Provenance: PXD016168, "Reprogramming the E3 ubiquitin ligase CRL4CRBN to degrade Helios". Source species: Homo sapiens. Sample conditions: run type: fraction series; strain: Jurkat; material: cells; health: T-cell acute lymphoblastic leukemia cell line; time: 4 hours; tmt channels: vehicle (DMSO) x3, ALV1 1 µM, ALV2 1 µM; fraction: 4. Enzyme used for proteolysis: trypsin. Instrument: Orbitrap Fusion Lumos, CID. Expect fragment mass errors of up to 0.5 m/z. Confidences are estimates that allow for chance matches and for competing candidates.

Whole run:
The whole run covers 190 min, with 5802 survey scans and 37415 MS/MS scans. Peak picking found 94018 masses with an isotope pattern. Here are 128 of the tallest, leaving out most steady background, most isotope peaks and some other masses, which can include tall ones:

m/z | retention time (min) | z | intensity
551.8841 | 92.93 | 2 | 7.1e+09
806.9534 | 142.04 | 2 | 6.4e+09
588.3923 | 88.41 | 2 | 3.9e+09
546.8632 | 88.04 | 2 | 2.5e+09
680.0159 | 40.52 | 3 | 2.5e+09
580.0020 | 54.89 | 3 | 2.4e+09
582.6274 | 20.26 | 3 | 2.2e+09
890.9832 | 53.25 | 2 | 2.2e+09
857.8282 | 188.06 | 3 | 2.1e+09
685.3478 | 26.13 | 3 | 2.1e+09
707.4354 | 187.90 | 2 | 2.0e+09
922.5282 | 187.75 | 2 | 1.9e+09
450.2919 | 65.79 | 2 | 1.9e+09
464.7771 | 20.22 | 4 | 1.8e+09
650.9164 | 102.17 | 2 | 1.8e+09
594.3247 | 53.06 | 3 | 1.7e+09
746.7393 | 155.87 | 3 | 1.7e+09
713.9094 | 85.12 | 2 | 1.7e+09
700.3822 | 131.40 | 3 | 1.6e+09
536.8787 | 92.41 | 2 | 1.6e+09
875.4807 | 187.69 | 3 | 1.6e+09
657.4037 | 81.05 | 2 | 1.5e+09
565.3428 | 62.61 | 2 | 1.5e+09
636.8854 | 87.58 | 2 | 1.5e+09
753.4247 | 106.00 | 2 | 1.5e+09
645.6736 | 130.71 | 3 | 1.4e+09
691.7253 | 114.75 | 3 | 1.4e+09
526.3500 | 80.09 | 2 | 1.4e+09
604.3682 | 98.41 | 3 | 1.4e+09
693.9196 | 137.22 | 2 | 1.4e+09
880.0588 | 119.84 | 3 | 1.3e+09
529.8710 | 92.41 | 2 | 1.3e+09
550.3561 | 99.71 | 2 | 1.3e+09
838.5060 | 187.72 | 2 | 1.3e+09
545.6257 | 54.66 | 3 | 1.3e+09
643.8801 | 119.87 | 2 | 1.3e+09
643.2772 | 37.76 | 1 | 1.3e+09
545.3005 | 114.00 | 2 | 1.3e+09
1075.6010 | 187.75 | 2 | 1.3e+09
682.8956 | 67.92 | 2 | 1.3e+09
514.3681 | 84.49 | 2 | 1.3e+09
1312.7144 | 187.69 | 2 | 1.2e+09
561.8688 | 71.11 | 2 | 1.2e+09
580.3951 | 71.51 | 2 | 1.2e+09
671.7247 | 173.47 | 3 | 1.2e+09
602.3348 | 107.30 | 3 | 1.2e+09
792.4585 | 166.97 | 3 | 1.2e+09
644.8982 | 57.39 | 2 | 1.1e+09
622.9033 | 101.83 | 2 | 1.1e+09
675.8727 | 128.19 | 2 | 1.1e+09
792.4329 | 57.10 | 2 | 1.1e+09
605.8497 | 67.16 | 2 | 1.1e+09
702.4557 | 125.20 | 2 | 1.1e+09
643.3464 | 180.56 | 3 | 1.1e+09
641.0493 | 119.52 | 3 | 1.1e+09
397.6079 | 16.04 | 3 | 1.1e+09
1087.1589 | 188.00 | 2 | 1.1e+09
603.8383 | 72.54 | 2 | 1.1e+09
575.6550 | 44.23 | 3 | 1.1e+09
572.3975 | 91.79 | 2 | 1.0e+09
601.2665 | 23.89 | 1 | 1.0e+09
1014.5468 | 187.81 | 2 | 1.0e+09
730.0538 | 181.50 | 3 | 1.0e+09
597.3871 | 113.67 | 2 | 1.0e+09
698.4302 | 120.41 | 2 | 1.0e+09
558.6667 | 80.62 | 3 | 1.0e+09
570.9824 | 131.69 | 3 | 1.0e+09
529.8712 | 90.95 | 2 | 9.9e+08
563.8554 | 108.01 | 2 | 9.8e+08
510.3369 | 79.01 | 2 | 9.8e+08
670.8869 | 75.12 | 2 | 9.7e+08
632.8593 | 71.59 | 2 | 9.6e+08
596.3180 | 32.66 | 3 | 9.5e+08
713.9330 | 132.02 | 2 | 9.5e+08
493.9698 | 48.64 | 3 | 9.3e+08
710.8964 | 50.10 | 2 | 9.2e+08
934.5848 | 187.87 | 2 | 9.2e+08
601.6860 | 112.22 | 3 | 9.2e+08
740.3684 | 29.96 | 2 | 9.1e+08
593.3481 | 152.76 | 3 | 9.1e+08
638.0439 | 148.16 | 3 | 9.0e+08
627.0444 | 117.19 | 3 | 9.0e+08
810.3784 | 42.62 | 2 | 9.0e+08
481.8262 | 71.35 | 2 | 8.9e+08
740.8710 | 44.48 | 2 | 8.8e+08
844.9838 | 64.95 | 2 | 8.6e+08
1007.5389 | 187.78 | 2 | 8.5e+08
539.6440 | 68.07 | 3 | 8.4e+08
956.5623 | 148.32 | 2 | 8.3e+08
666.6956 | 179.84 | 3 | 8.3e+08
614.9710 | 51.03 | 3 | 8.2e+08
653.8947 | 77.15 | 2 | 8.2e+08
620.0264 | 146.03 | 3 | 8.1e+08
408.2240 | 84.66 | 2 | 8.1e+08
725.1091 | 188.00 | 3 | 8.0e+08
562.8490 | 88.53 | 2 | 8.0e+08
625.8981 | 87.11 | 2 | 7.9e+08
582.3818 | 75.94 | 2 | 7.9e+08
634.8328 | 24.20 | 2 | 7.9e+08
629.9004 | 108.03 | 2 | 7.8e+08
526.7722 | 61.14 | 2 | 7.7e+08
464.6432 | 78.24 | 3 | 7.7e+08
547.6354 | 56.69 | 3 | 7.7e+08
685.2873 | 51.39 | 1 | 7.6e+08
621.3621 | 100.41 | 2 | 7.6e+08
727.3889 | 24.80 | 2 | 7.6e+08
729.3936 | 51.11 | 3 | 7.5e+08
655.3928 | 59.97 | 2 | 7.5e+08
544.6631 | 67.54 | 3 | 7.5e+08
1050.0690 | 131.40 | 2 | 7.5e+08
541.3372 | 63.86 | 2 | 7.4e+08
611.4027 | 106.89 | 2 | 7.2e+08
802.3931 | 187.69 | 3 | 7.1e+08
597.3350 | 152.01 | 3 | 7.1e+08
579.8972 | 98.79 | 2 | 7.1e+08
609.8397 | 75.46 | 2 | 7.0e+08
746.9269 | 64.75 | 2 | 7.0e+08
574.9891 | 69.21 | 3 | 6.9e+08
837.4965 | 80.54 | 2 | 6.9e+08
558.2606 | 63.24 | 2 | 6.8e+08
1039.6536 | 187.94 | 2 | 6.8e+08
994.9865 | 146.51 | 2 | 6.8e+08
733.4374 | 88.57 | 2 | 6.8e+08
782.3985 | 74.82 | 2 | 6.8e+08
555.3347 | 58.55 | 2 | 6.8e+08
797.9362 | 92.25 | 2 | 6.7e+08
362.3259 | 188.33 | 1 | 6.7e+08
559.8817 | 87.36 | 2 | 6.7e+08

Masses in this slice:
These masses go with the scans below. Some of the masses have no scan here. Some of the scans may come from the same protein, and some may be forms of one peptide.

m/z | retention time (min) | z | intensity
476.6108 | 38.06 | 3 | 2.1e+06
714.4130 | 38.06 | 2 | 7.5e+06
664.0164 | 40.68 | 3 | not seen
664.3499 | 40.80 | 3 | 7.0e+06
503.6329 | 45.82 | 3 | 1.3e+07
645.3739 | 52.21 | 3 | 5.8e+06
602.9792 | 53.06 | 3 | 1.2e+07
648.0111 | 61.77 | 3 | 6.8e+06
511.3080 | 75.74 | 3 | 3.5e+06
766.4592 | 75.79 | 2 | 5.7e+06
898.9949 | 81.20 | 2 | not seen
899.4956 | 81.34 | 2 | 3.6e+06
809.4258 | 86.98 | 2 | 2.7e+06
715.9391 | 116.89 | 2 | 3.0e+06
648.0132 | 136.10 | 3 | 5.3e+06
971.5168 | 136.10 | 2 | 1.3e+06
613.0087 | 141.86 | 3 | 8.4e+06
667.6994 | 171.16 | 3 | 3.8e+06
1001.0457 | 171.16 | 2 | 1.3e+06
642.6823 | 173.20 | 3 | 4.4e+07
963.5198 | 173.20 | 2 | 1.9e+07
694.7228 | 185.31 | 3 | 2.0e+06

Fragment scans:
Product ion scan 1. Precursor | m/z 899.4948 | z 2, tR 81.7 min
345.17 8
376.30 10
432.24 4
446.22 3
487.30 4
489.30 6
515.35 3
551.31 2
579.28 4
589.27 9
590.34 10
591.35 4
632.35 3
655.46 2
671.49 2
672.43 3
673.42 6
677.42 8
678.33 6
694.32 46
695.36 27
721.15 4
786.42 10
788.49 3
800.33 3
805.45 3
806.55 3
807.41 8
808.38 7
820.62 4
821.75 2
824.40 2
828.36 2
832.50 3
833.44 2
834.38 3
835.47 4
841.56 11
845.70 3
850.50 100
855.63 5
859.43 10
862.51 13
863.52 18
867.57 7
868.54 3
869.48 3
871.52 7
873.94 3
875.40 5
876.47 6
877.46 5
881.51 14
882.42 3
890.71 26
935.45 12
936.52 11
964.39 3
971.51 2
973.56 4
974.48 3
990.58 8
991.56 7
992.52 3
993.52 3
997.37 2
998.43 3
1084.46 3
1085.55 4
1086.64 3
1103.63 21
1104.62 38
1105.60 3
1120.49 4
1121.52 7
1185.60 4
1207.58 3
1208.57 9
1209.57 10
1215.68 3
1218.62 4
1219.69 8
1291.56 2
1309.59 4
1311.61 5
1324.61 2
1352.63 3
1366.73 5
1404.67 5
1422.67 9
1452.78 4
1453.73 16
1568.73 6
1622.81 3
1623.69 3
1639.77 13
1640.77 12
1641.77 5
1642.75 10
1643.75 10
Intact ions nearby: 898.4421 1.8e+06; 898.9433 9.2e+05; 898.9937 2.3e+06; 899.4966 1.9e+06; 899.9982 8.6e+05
Best candidate: [+229.1629]-DSFDLQGQSTLK[+229.1629] isolated at M+1 (confidence 0.65); [+229.1629]-DSFDLQ[+0.9840]GQSTLK[+229.1629] (confidence 0.25); [+229.1629]-DSFDLQGQ[+0.9840]STLK[+229.1629] (confidence 0.10)
The 1 Da shift has two readings: isotope or deamidation.
Fragment matches under the best match: [(345.17, "b1"), (376.30, "y1"), (432.24, "b2"), (489.30, "y2"), (551.31, "a3"), (579.28, "b3"), (590.34, "y3"), (591.35, "y3 iso1"), (677.42, "y4"), (694.32, "b4"), (695.36, "b4 iso1"), (788.49, "y5-NH3"), (805.45, "y5"), (807.41, "b5"), (862.51, "y6"), (935.45, "b6"), (973.56, "y7-NH3"), (990.58, "y7"), (992.52, "b7"), (1085.55, "y8-H2O"), (1103.63, "y8"), (1120.49, "b8"), (1207.58, "b9"), (1218.62, "y9"), (1291.56, "b10-NH3"), (1404.67, "b11-NH3"), (1452.78, "y11")]

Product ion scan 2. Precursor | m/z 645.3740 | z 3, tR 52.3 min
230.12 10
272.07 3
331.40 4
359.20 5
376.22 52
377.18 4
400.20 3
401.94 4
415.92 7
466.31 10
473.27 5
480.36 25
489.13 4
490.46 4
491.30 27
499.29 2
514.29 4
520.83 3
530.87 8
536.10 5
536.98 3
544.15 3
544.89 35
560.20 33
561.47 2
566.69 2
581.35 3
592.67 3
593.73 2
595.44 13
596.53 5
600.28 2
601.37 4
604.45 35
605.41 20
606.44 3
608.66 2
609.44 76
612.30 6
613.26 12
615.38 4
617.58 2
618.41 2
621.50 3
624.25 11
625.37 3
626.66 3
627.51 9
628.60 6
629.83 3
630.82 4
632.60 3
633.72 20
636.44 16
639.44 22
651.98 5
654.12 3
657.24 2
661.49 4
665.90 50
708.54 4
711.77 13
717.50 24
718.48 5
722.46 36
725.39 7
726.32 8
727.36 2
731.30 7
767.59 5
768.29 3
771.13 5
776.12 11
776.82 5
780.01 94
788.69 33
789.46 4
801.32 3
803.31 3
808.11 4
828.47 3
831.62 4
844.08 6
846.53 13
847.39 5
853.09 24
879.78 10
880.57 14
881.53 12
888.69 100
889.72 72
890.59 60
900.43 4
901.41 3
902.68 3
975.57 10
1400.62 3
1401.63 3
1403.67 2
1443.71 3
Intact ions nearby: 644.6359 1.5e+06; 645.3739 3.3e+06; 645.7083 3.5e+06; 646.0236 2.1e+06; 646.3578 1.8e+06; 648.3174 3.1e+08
Best candidate: [+229.1629]-ENK[+229.1629]EEELIDK[+229.1629] (confidence 0.99)
Fragment matches: [(359.20, "b1"), (376.22, "y1"), (377.18, "y1 iso1"), (480.36, "b4 2+"), (491.30, "y2"), (544.89, "b5 2+"), (604.45, "y3"), (609.44, "b6 2+"), (639.44, "precursor-H2O 3+"), (665.90, "b7 2+"), (717.50, "y4"), (718.48, "y4 iso1"), (722.46, "b8 2+"), (780.01, "b9 2+"), (788.69, "y9 2+"), (846.53, "y5"), (847.39, "y5 iso1"), (975.57, "y6")]

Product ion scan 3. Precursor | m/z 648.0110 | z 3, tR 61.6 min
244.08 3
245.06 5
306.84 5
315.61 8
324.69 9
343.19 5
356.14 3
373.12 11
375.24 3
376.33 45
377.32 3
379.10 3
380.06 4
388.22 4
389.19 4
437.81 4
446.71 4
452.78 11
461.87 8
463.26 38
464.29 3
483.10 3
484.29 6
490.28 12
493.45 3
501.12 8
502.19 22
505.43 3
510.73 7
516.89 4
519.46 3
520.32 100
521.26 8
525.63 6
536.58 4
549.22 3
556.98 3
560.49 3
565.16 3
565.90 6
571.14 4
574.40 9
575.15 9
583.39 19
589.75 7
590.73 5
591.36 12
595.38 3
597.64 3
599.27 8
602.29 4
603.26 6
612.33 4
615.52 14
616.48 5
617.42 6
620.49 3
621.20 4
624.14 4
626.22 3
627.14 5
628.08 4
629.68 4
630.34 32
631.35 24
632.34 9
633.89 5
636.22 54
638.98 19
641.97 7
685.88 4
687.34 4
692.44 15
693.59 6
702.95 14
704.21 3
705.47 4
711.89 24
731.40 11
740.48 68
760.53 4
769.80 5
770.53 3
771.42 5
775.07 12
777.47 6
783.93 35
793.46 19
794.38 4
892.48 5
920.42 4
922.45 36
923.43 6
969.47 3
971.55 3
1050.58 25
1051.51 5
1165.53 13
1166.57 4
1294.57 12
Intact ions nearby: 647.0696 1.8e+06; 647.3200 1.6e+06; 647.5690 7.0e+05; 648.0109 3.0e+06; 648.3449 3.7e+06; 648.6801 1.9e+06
Best candidate: [+229.1629]-LFTTTEQDEQGSK[+229.1629] (confidence 0.99)
Fragment matches: [(324.69, "y4 2+"), (343.19, "b1"), (376.33, "y1"), (377.32, "y1 iso1"), (446.71, "y6 2+"), (452.78, "b6-H2O 2+"), (461.87, "b6 2+"), (463.26, "y2"), (464.29, "y2 iso1"), (490.28, "b2"), (510.73, "y7 2+"), (520.32, "y3"), (521.26, "y3 iso1"), (574.40, "b8-H2O 2+"), (575.15, "y8 2+"), (583.39, "b8 2+"), (591.36, "b3"), (630.34, "y4-H2O"), (638.98, "b9-H2O 2+"), (692.44, "b4"), (693.59, "b4 iso1"), (702.95, "b10-H2O 2+"), (711.89, "b10 2+"), (731.40, "b11-H2O 2+"), (740.48, "b11 2+"), (775.07, "b12-H2O 2+"), (777.47, "y5"), (783.93, "b12 2+"), (793.46, "b5"), (794.38, "b5 iso1"), (892.48, "y6"), (922.45, "b6"), (923.43, "b6 iso1"), (1050.58, "b7"), (1051.51, "b7 iso1"), (1165.53, "b8"), (1166.57, "b8 iso1"), (1294.57, "b9")]

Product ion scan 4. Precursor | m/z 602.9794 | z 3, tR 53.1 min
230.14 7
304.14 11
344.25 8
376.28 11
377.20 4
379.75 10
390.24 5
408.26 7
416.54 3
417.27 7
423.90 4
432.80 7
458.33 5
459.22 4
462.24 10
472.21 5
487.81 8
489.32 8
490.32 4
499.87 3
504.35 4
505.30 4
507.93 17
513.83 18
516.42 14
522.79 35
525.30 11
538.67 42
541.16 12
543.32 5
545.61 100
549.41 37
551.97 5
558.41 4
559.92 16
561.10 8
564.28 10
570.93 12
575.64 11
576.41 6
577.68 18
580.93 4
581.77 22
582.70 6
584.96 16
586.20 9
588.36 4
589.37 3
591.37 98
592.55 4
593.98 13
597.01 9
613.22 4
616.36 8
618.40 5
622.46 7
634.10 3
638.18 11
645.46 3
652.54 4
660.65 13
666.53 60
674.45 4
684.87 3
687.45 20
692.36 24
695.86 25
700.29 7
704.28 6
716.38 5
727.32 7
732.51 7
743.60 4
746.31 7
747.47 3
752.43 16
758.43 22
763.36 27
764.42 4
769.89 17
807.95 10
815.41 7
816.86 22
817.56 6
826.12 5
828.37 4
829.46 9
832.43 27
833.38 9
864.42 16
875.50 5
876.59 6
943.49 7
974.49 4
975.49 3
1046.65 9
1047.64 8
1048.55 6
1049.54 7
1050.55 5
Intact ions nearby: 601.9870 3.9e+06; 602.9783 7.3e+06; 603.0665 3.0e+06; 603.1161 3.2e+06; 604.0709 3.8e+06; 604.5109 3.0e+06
Best candidate: [+229.1629]-GLSEAAGQTAQM[+15.9949]LER (confidence 0.99)
Fragment matches: [(304.14, "y2"), (408.26, "b7 2+"), (417.27, "y3"), (432.80, "y7 2+"), (472.21, "b8 2+"), (513.83, "b9-H2O 2+"), (516.42, "y9-H2O 2+"), (522.79, "b9 2+"), (525.30, "y9 2+"), (549.41, "b10-H2O 2+"), (564.28, "y4"), (616.36, "b4"), (687.45, "b5"), (692.36, "y5"), (704.28, "y13 2+"), (746.31, "y6-NH3"), (747.47, "y6-NH3 iso1"), (758.43, "b6"), (763.36, "y6"), (764.42, "y6 iso1"), (807.95, "b14-H2O 2+"), (815.41, "b7"), (816.86, "b14 2+"), (864.42, "y7"), (943.49, "b8"), (1049.54, "y9"), (1050.55, "y9 iso1")]

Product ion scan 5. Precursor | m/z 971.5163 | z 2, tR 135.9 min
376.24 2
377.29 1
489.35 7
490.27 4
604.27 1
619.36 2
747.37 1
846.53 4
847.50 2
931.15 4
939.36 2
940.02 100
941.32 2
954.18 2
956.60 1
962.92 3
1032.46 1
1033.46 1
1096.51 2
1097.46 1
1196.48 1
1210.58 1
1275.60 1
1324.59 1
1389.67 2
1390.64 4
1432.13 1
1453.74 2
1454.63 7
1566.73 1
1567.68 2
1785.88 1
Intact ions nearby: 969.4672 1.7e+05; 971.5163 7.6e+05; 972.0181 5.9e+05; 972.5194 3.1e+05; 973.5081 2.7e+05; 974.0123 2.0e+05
Best candidate: [+229.1629]-FLEQSM[+15.9949]DIEDLK[+229.1629] (confidence 0.90)
Fragment matches: [(376.24, "y1"), (489.35, "y2"), (490.27, "b2"), (619.36, "b3"), (747.37, "b4"), (846.53, "y5"), (847.50, "y5 iso1"), (1096.51, "b7"), (1097.46, "b7 iso1"), (1453.74, "b10"), (1566.73, "b11")]

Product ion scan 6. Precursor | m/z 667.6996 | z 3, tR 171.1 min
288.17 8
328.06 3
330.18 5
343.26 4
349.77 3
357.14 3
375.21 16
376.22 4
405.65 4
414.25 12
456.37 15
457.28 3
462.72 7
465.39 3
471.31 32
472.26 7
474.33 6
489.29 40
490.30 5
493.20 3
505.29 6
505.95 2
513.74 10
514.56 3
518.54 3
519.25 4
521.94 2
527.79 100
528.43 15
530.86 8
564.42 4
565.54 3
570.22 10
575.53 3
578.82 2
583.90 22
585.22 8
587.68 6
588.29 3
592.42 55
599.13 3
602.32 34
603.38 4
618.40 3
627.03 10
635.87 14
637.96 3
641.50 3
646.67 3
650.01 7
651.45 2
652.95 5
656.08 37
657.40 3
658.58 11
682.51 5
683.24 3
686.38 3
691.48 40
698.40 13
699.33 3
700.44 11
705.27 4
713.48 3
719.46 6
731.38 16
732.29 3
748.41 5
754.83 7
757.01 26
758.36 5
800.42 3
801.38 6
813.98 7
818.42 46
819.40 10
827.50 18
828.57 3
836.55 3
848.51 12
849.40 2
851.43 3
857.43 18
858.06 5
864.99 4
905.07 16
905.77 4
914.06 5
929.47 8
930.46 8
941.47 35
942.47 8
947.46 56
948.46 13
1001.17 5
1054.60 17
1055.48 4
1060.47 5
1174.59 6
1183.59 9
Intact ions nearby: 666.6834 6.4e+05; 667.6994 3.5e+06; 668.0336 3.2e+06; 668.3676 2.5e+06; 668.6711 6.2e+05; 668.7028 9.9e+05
Best candidate: [+229.1629]-LLNQENIESELNSLR (confidence 0.99)
Fragment matches: [(288.17, "y2"), (343.26, "b1"), (375.21, "y3"), (376.22, "y3 iso1"), (414.25, "b5 2+"), (456.37, "b2"), (457.28, "b2 iso1"), (471.31, "b6 2+ or y4-H2O"), (474.33, "y8 2+"), (489.29, "y4"), (490.30, "y4 iso1"), (527.79, "b7 2+"), (530.86, "y9 2+"), (570.22, "b3"), (592.42, "b8 2+"), (602.32, "y5"), (603.38, "y5 iso1"), (627.03, "b9-H2O 2+"), (635.87, "b9 2+"), (691.48, "b10-H2O 2+"), (698.40, "b4"), (699.33, "b4 iso1"), (700.44, "b10 2+"), (731.38, "y6"), (732.29, "y6 iso1"), (757.01, "b11 2+"), (818.42, "y7"), (819.40, "y7 iso1"), (827.50, "b5"), (828.57, "b5 iso1"), (848.51, "b13-H2O 2+"), (857.43, "b13 2+"), (905.07, "b14-H2O 2+"), (930.46, "y8-NH3"), (941.47, "b6"), (942.47, "b6 iso1"), (947.46, "y8"), (948.46, "y8 iso1"), (1054.60, "b7"), (1055.48, "b7 iso1"), (1060.47, "y9"), (1174.59, "y10"), (1183.59, "b8")]

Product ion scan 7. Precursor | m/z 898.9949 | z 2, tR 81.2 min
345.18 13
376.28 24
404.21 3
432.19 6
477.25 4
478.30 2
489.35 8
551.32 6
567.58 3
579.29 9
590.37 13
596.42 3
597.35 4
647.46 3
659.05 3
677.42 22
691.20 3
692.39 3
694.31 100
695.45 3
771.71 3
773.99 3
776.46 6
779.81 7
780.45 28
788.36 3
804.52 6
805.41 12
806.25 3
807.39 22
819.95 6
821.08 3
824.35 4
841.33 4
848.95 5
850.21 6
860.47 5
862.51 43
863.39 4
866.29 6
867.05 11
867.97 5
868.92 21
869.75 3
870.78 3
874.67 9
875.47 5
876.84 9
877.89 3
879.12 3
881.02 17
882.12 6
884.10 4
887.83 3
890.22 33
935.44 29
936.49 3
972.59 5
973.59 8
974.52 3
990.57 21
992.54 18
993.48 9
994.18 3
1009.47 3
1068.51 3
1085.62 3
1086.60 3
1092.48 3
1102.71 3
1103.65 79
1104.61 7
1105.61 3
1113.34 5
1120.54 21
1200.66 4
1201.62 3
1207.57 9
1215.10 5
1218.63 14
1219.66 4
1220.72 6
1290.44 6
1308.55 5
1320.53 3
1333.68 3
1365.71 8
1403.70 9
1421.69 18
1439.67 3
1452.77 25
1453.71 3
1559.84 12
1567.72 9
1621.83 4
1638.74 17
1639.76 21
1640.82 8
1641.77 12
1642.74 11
Best candidate: [+229.1629]-DSFDLQGQSTLK[+229.1629] (confidence 0.99)
Fragment matches: [(345.18, "b1"), (376.28, "y1"), (404.21, "a2"), (432.19, "b2"), (489.35, "y2"), (551.32, "a3"), (579.29, "b3"), (590.37, "y3"), (677.42, "y4"), (694.31, "b4"), (695.45, "b4 iso1"), (788.36, "y5-NH3"), (805.41, "y5"), (806.25, "y5 iso1"), (807.39, "b5"), (862.51, "y6"), (863.39, "y6 iso1"), (890.22, "precursor-H2O 2+"), (935.44, "b6"), (936.49, "b6 iso1"), (972.59, "y7-H2O"), (973.59, "y7-NH3"), (990.57, "y7"), (992.54, "b7"), (993.48, "b7 iso1"), (1085.62, "y8-H2O"), (1086.60, "y8-NH3"), (1103.65, "y8"), (1104.61, "y8 iso1"), (1120.54, "b8"), (1200.66, "y9-H2O"), (1207.57, "b9"), (1218.63, "y9"), (1219.66, "y9 iso1"), (1308.55, "b10"), (1365.71, "y10"), (1403.70, "b11-H2O"), (1421.69, "b11"), (1452.77, "y11"), (1453.71, "y11 iso1")]

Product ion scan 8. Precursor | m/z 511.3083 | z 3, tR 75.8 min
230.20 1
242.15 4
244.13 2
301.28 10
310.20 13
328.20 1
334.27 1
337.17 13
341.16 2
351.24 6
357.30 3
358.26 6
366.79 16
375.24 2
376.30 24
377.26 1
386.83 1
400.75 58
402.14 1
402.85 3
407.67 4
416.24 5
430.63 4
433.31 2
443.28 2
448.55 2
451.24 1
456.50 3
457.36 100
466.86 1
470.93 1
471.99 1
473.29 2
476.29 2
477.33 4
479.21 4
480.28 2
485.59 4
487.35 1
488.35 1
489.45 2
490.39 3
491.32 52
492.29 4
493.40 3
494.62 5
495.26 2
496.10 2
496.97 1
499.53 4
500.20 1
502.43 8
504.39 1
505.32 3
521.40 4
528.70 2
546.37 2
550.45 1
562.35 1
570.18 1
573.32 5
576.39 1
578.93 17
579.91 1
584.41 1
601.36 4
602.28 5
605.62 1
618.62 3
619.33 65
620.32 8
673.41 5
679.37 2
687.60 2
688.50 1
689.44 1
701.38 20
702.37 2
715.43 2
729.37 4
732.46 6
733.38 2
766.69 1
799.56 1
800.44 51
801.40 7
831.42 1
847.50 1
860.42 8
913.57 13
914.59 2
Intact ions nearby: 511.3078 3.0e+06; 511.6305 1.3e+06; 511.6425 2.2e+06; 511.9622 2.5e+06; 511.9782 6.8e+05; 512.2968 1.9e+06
Best candidate: [+229.1629]-ETIQVLQDK[+229.1629] (confidence 0.99)
Fragment matches: [(301.28, "y3-H2O 2+"), (310.20, "y3 2+"), (351.24, "b4 2+"), (366.79, "y4 2+"), (376.30, "y1"), (377.26, "y1 iso1"), (400.75, "b5 2+"), (416.24, "y5 2+"), (457.36, "b6 2+"), (473.29, "y2-H2O"), (491.32, "y2"), (492.29, "y2 iso1"), (521.40, "b7 2+"), (573.32, "b3"), (578.93, "b8 2+"), (601.36, "y3-H2O"), (602.28, "y3-NH3"), (619.33, "y3"), (620.32, "y3 iso1"), (701.38, "b4"), (702.37, "b4 iso1"), (732.46, "y4"), (733.38, "y4 iso1"), (800.44, "b5"), (801.40, "b5 iso1"), (913.57, "b6"), (914.59, "b6 iso1")]

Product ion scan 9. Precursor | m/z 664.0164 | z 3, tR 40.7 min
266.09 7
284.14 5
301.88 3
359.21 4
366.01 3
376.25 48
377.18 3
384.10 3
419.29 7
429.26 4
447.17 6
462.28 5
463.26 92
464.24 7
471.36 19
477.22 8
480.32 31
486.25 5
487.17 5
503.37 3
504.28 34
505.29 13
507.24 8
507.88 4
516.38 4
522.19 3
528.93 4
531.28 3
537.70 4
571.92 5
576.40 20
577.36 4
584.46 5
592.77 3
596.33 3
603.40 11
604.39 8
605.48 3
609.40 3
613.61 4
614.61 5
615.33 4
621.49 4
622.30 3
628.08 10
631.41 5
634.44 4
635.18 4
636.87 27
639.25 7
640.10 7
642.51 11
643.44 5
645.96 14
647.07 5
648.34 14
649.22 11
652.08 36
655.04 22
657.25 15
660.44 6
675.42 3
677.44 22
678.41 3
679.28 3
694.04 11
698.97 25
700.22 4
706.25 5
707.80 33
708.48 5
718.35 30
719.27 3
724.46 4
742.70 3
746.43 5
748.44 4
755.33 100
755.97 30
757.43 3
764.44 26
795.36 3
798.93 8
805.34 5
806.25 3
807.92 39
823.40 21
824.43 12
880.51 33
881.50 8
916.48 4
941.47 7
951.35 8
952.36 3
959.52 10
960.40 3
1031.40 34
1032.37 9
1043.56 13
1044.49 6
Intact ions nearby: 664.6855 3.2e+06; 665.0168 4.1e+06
Best candidate: [+229.1629]-C[+57.0215]SPGSPTDPNATLSK[+229.1629] (confidence 0.99)
Fragment matches: [(376.25, "y1"), (377.18, "y1 iso1"), (463.26, "y2"), (464.24, "y2 iso1"), (471.36, "y7-H2O 2+"), (477.22, "b2"), (480.32, "y7 2+"), (507.24, "b8-H2O 2+"), (576.40, "y3"), (577.36, "y3 iso1"), (628.08, "y10-H2O 2+"), (636.87, "y10 2+"), (648.34, "b11-H2O 2+"), (657.25, "b11 2+"), (660.44, "y4-NH3"), (677.44, "y4"), (678.41, "y4 iso1"), (698.97, "b12-H2O 2+"), (707.80, "b12 2+"), (718.35, "b5"), (719.27, "b5 iso1"), (748.44, "y5"), (755.33, "b13-H2O 2+"), (757.43, "y13 2+"), (764.44, "b13 2+"), (807.92, "b14 2+"), (916.48, "b7"), (959.52, "y7"), (960.40, "y7 iso1"), (1031.40, "b8"), (1032.37, "b8 iso1")]

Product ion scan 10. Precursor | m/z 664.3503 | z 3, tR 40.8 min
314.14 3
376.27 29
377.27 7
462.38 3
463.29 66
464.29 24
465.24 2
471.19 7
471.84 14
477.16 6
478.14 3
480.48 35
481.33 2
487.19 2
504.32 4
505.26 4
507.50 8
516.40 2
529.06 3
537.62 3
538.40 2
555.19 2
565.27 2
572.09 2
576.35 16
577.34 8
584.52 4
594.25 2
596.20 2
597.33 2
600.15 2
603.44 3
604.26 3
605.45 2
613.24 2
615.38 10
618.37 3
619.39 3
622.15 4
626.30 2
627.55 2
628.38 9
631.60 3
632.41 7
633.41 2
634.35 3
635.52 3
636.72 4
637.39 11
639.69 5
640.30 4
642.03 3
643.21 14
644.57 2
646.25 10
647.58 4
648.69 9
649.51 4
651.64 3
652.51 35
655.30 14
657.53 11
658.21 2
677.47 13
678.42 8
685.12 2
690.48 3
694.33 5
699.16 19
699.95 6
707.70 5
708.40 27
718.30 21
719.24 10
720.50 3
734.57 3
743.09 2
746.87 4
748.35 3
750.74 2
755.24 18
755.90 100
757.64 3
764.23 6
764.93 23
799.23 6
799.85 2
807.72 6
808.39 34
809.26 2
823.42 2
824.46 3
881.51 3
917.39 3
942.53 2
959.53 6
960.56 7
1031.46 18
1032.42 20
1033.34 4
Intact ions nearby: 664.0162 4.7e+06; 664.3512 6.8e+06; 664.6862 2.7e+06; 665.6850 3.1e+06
Best candidate: [+229.1629]-C[+57.0215]SPGSPTDPNATLSK[+229.1629] isolated at M+1 (confidence 0.98)
Fragment matches: [(376.27, "y1"), (377.27, "y1 iso1"), (463.29, "y2"), (464.29, "y2 iso1"), (477.16, "b2"), (480.48, "y7 2+"), (576.35, "y3"), (577.34, "y3 iso1"), (657.53, "b11 2+"), (677.47, "y4"), (678.42, "y4 iso1"), (718.30, "b5"), (719.24, "b5 iso1"), (959.53, "y7"), (1031.46, "b8")]

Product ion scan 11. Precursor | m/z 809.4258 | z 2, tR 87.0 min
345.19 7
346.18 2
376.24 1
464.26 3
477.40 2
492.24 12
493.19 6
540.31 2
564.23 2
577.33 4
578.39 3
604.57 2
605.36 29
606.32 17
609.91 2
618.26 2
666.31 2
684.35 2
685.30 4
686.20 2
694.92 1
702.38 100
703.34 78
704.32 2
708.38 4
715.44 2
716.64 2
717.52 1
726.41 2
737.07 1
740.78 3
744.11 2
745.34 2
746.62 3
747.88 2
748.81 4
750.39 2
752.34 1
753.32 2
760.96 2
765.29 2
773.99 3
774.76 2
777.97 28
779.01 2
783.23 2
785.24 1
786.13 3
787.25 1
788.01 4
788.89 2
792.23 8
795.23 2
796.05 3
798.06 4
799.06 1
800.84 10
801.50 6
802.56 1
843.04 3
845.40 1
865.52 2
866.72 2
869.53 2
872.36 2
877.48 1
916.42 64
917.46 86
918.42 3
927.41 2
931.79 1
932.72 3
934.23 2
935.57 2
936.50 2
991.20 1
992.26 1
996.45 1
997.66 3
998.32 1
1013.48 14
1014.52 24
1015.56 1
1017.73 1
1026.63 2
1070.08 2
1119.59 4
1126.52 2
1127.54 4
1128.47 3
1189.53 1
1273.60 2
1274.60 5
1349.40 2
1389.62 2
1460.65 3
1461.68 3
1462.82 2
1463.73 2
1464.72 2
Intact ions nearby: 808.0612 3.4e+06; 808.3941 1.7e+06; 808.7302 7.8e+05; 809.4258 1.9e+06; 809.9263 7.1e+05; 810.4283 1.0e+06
Best candidate: [+229.1629]-DFLPVDPATSNGR (confidence 0.99)
Fragment matches: [(345.19, "b1"), (464.26, "a2"), (492.24, "b2"), (577.33, "a3"), (605.36, "b3 or y6"), (685.30, "y7-NH3"), (686.20, "y7-NH3 iso1"), (702.38, "y7 or b4"), (801.50, "b5"), (802.56, "b5 iso1"), (916.42, "y9"), (1013.48, "y10"), (1126.52, "y11")]

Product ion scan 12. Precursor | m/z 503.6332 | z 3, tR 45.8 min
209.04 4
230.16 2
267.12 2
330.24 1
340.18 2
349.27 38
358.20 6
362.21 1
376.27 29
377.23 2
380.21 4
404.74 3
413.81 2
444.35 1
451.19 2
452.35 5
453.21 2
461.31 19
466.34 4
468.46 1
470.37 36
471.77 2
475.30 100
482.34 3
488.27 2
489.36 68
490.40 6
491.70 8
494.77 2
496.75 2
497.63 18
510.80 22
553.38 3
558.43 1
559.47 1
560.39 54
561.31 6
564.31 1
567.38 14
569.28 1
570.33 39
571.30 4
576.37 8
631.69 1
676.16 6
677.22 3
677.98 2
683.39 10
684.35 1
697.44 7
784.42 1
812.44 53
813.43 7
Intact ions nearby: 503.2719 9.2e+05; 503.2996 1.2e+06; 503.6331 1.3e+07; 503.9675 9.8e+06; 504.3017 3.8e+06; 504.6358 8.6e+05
Best candidate: [+229.1629]-QPDLEHALK[+229.1629] (confidence 0.99)
Fragment matches: [(349.27, "y4 2+"), (358.20, "b1"), (376.27, "y1"), (377.23, "y1 iso1"), (404.74, "y5-H2O 2+"), (413.81, "y5 2+"), (461.31, "y6-H2O 2+"), (466.34, "b6-H2O 2+"), (470.37, "y6 2+"), (475.30, "b6 2+"), (489.36, "y2"), (490.40, "y2 iso1"), (497.63, "precursor-H2O 3+"), (510.80, "b7 2+"), (560.39, "y3"), (561.31, "y3 iso1"), (567.38, "b8 2+ or y8-H2O 2+"), (570.33, "b3"), (571.30, "b3 iso1"), (576.37, "y8 2+"), (683.39, "b4"), (684.35, "b4 iso1"), (697.44, "y4"), (812.44, "b5"), (813.43, "b5 iso1")]

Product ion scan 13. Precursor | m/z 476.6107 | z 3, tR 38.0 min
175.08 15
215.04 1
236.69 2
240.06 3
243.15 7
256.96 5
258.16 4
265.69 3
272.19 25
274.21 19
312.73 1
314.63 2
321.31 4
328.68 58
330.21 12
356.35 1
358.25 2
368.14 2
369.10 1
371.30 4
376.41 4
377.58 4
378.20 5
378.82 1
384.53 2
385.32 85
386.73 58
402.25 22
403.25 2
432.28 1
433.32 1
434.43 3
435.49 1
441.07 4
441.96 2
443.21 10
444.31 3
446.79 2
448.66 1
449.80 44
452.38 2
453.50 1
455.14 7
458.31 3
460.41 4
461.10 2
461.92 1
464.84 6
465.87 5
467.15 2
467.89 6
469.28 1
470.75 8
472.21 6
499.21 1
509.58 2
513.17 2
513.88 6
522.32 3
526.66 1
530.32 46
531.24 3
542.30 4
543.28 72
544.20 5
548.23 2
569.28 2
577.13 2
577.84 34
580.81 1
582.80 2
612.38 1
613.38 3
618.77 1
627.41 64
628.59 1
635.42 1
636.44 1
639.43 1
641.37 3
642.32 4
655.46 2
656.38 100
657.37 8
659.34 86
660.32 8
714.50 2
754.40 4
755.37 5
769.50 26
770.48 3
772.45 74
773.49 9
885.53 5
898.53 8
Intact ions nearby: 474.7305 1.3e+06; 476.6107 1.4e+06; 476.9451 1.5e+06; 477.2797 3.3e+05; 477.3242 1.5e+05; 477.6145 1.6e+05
Best candidate: [+229.1629]-QNALLEQQVR (confidence 0.99)
Fragment matches: [(175.08, "y1"), (265.69, "y4 2+"), (272.19, "b3 2+"), (274.21, "y2"), (328.68, "b4 2+"), (330.21, "a1 or y5 2+"), (385.32, "b5 2+"), (386.73, "y6 2+"), (402.25, "y3"), (403.25, "y3 iso1"), (443.21, "y7 2+"), (449.80, "b6 2+"), (470.75, "precursor-H2O 3+"), (472.21, "b2"), (513.88, "b7 2+"), (530.32, "y4"), (531.24, "y4 iso1"), (543.28, "b3"), (544.20, "b3 iso1"), (577.84, "b8 2+"), (627.41, "b9 2+"), (641.37, "y5-H2O"), (656.38, "b4"), (657.37, "b4 iso1"), (659.34, "y5"), (660.32, "y5 iso1"), (754.40, "y6-H2O"), (769.50, "b5"), (770.48, "b5 iso1"), (772.45, "y6"), (773.49, "y6 iso1"), (885.53, "y7"), (898.53, "b6")]

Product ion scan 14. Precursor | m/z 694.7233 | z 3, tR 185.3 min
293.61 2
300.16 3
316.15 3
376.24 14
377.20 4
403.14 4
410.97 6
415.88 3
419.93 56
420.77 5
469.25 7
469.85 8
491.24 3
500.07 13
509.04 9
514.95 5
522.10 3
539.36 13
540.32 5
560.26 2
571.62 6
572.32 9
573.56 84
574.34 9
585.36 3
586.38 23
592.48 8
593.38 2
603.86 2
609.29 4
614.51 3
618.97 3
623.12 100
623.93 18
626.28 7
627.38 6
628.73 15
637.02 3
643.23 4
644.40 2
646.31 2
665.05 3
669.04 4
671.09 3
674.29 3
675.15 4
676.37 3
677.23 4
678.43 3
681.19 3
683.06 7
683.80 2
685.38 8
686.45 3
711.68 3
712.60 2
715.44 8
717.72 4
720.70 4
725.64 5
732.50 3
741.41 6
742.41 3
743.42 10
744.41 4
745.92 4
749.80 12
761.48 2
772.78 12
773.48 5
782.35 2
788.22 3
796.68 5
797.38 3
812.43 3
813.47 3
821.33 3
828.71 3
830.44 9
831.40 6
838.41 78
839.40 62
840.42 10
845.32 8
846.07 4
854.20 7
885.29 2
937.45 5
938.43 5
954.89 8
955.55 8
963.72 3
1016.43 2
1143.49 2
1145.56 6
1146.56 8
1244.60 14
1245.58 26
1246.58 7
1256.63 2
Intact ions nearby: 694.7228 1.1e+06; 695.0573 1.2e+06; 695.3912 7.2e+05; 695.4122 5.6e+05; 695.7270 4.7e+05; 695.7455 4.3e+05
Best candidate: [+229.1629]-TSVLLSWEVPDSYK[+229.1629] (confidence 0.99)
Fragment matches: [(376.24, "y1"), (377.20, "y1 iso1"), (419.93, "y5 2+"), (509.04, "b7 2+"), (539.36, "y2"), (540.32, "y2 iso1"), (573.56, "b8 2+"), (609.29, "y3-NH3"), (623.12, "b9 2+"), (626.28, "y3"), (741.41, "y4"), (742.41, "y4 iso1"), (743.42, "b5"), (744.41, "b5 iso1"), (772.78, "b12 2+"), (812.43, "b6-H2O"), (821.33, "y5-NH3"), (830.44, "b6"), (831.40, "b6 iso1"), (838.41, "y5"), (937.45, "y6"), (1145.56, "b8"), (1244.60, "b9")]

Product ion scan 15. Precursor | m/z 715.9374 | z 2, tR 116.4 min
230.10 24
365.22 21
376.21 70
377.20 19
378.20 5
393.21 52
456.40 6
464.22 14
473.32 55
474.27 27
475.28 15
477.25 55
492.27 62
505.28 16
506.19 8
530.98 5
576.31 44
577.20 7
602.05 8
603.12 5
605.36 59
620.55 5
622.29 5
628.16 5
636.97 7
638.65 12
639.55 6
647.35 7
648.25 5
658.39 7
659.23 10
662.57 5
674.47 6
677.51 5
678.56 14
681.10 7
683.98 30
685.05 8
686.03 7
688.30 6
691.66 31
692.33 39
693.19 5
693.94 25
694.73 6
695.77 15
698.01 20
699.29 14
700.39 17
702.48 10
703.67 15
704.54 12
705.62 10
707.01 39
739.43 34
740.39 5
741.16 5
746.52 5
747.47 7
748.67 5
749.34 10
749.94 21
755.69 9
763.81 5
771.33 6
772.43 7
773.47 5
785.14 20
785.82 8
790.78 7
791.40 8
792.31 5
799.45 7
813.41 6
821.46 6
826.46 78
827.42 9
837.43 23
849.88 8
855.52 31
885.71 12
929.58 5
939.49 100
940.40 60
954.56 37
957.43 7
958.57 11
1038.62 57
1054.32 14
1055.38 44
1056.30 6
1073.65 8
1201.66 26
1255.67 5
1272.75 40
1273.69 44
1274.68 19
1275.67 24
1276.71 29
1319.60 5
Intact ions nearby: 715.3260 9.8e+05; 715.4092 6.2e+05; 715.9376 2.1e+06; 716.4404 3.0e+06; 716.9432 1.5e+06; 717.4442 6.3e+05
Best candidate: [+229.1629]-YVLSYVTK[+229.1629] (confidence 0.99)
Fragment matches: [(365.22, "a1"), (376.21, "y1"), (377.20, "y1 iso1"), (393.21, "b1"), (464.22, "a2"), (477.25, "y2"), (492.27, "b2"), (576.31, "y3"), (577.20, "y3 iso1"), (605.36, "b3"), (674.47, "b4-H2O"), (692.33, "b4"), (693.19, "b4 iso1"), (707.01, "precursor-H2O 2+"), (739.43, "y4"), (740.39, "y4 iso1"), (826.46, "y5"), (827.42, "y5 iso1"), (837.43, "b5-H2O"), (855.52, "b5"), (939.49, "y6"), (940.40, "y6 iso1"), (954.56, "b6"), (1038.62, "y7")]

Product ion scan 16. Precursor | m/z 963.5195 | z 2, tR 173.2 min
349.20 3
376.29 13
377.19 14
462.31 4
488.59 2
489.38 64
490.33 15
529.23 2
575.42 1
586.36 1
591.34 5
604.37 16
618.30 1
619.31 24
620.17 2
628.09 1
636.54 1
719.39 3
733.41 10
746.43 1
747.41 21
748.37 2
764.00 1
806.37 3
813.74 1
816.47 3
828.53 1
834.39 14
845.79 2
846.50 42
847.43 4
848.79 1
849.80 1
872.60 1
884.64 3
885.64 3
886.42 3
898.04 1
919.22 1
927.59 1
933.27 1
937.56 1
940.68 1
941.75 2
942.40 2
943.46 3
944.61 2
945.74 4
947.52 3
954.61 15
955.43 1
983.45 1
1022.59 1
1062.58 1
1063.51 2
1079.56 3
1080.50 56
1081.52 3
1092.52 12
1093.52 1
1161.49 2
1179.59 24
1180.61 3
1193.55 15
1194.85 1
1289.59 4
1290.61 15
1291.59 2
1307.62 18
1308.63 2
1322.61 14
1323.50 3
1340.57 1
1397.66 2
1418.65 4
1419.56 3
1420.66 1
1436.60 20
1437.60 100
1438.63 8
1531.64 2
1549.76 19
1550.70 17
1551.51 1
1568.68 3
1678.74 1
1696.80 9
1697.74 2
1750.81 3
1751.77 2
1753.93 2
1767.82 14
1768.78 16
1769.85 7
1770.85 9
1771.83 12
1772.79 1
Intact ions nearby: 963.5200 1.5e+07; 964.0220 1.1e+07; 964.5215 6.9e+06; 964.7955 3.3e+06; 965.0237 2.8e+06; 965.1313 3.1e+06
Compared with scan 5, the neutral mass is about 15.99 Da lighter. Shared peaks include scan 5's b2, b3, b4, y1, y2 and y5. Shifted by that mass: that scan's b7 to 1080.50, b10 to 1437.60.
Best candidate: [+229.1629]-FLEQSMDIEDLK[+229.1629] (confidence 0.99)
Fragment matches: [(349.20, "a1"), (376.29, "y1"), (377.19, "b1"), (462.31, "a2"), (489.38, "y2"), (490.33, "b2"), (591.34, "a3"), (604.37, "y3"), (619.31, "b3"), (620.17, "b3 iso1"), (719.39, "a4"), (733.41, "y4"), (747.41, "b4"), (748.37, "b4 iso1"), (806.37, "a5"), (816.47, "b5-H2O"), (834.39, "b5"), (846.50, "y5"), (847.43, "y5 iso1"), (943.46, "y6-H2O"), (944.61, "y6-H2O iso1"), (947.52, "b6-H2O"), (954.61, "precursor-H2O 2+"), (1063.51, "b7-NH3"), (1080.50, "b7"), (1081.52, "b7 iso1"), (1092.52, "y7"), (1093.52, "y7 iso1"), (1179.59, "y8"), (1180.61, "y8 iso1"), (1193.55, "b8"), (1289.59, "y9-H2O"), (1290.61, "y9-NH3"), (1291.59, "y9-NH3 iso1"), (1307.62, "y9"), (1308.63, "y9 iso1"), (1322.61, "b9"), (1323.50, "b9 iso1"), (1418.65, "y10-H2O"), (1436.60, "y10"), (1437.60, "b10"), (1438.63, "b10 iso1"), (1549.76, "y11")]

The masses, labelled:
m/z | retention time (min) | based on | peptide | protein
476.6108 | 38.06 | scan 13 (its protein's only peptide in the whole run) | [+229.1629]-QNALLEQQVR | MAX (rests on one peptide)
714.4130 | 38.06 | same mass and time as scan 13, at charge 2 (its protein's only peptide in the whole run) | [+229.1629]-QNALLEQQVR | MAX (rests on one peptide)
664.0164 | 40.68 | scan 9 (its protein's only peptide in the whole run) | [+229.1629]-C[+57.0215]SPGSPTDPNATLSK[+229.1629] | FOXJ2 (rests on one peptide)
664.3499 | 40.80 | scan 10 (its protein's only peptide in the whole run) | [+229.1629]-C[+57.0215]SPGSPTDPNATLSK[+229.1629] isolated at M+1 | FOXJ2 (rests on one peptide)
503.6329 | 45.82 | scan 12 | [+229.1629]-QPDLEHALK[+229.1629] | GFM2
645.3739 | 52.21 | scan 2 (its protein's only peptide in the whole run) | [+229.1629]-ENK[+229.1629]EEELIDK[+229.1629] | MTFMT (rests on one peptide)
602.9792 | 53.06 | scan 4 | [+229.1629]-GLSEAAGQTAQM[+15.9949]LER | KIF4A
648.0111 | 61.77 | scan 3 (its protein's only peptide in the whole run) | [+229.1629]-LFTTTEQDEQGSK[+229.1629] | ITPR3 (rests on one peptide)
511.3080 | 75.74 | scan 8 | [+229.1629]-ETIQVLQDK[+229.1629] | CENPE
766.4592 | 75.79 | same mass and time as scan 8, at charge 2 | [+229.1629]-ETIQVLQDK[+229.1629] | CENPE
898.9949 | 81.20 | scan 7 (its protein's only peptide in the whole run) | [+229.1629]-DSFDLQGQSTLK[+229.1629] | SYNJ1 (rests on one peptide)
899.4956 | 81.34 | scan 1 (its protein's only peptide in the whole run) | [+229.1629]-DSFDLQGQSTLK[+229.1629] isolated at M+1 (uncertain) | SYNJ1 (rests on one peptide)
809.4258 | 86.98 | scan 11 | [+229.1629]-DFLPVDPATSNGR | PTPRF
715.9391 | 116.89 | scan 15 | [+229.1629]-YVLSYVTK[+229.1629] | CENPE
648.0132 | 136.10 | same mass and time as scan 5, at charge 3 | [+229.1629]-FLEQSM[+15.9949]DIEDLK[+229.1629] | KIF4A (or a close relative)
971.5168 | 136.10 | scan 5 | [+229.1629]-FLEQSM[+15.9949]DIEDLK[+229.1629] | KIF4A (or a close relative)
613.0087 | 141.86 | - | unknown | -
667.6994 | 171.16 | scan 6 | [+229.1629]-LLNQENIESELNSLR | CENPE
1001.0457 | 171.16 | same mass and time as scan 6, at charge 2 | [+229.1629]-LLNQENIESELNSLR | CENPE
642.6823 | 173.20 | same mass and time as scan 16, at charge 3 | [+229.1629]-FLEQSMDIEDLK[+229.1629] | KIF4A (or a close relative)
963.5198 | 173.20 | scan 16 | [+229.1629]-FLEQSMDIEDLK[+229.1629] | KIF4A (or a close relative)
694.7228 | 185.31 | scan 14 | [+229.1629]-TSVLLSWEVPDSYK[+229.1629] | PTPRF

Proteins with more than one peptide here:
- Scans 4, 5 and 16: 2 peptides of Chromosome-associated kinesin KIF4A (KIF4A, O95239). These scans cover residues 405-419 and 1034-1045 of its 1232 residues. 1 of the peptides could also come from a close relative.
- Scans 6, 8 and 15: 3 peptides of Centromere-associated protein E (CENPE, Q02224). These scans cover residues 490-504, 2175-2182 and 2437-2445 of its 2701 residues.
- Scans 11 and 14: 2 peptides of Receptor-type tyrosine-protein phosphatase F (PTPRF, P10586). These scans cover residues 171-183 and 1026-1039 of its 1907 residues.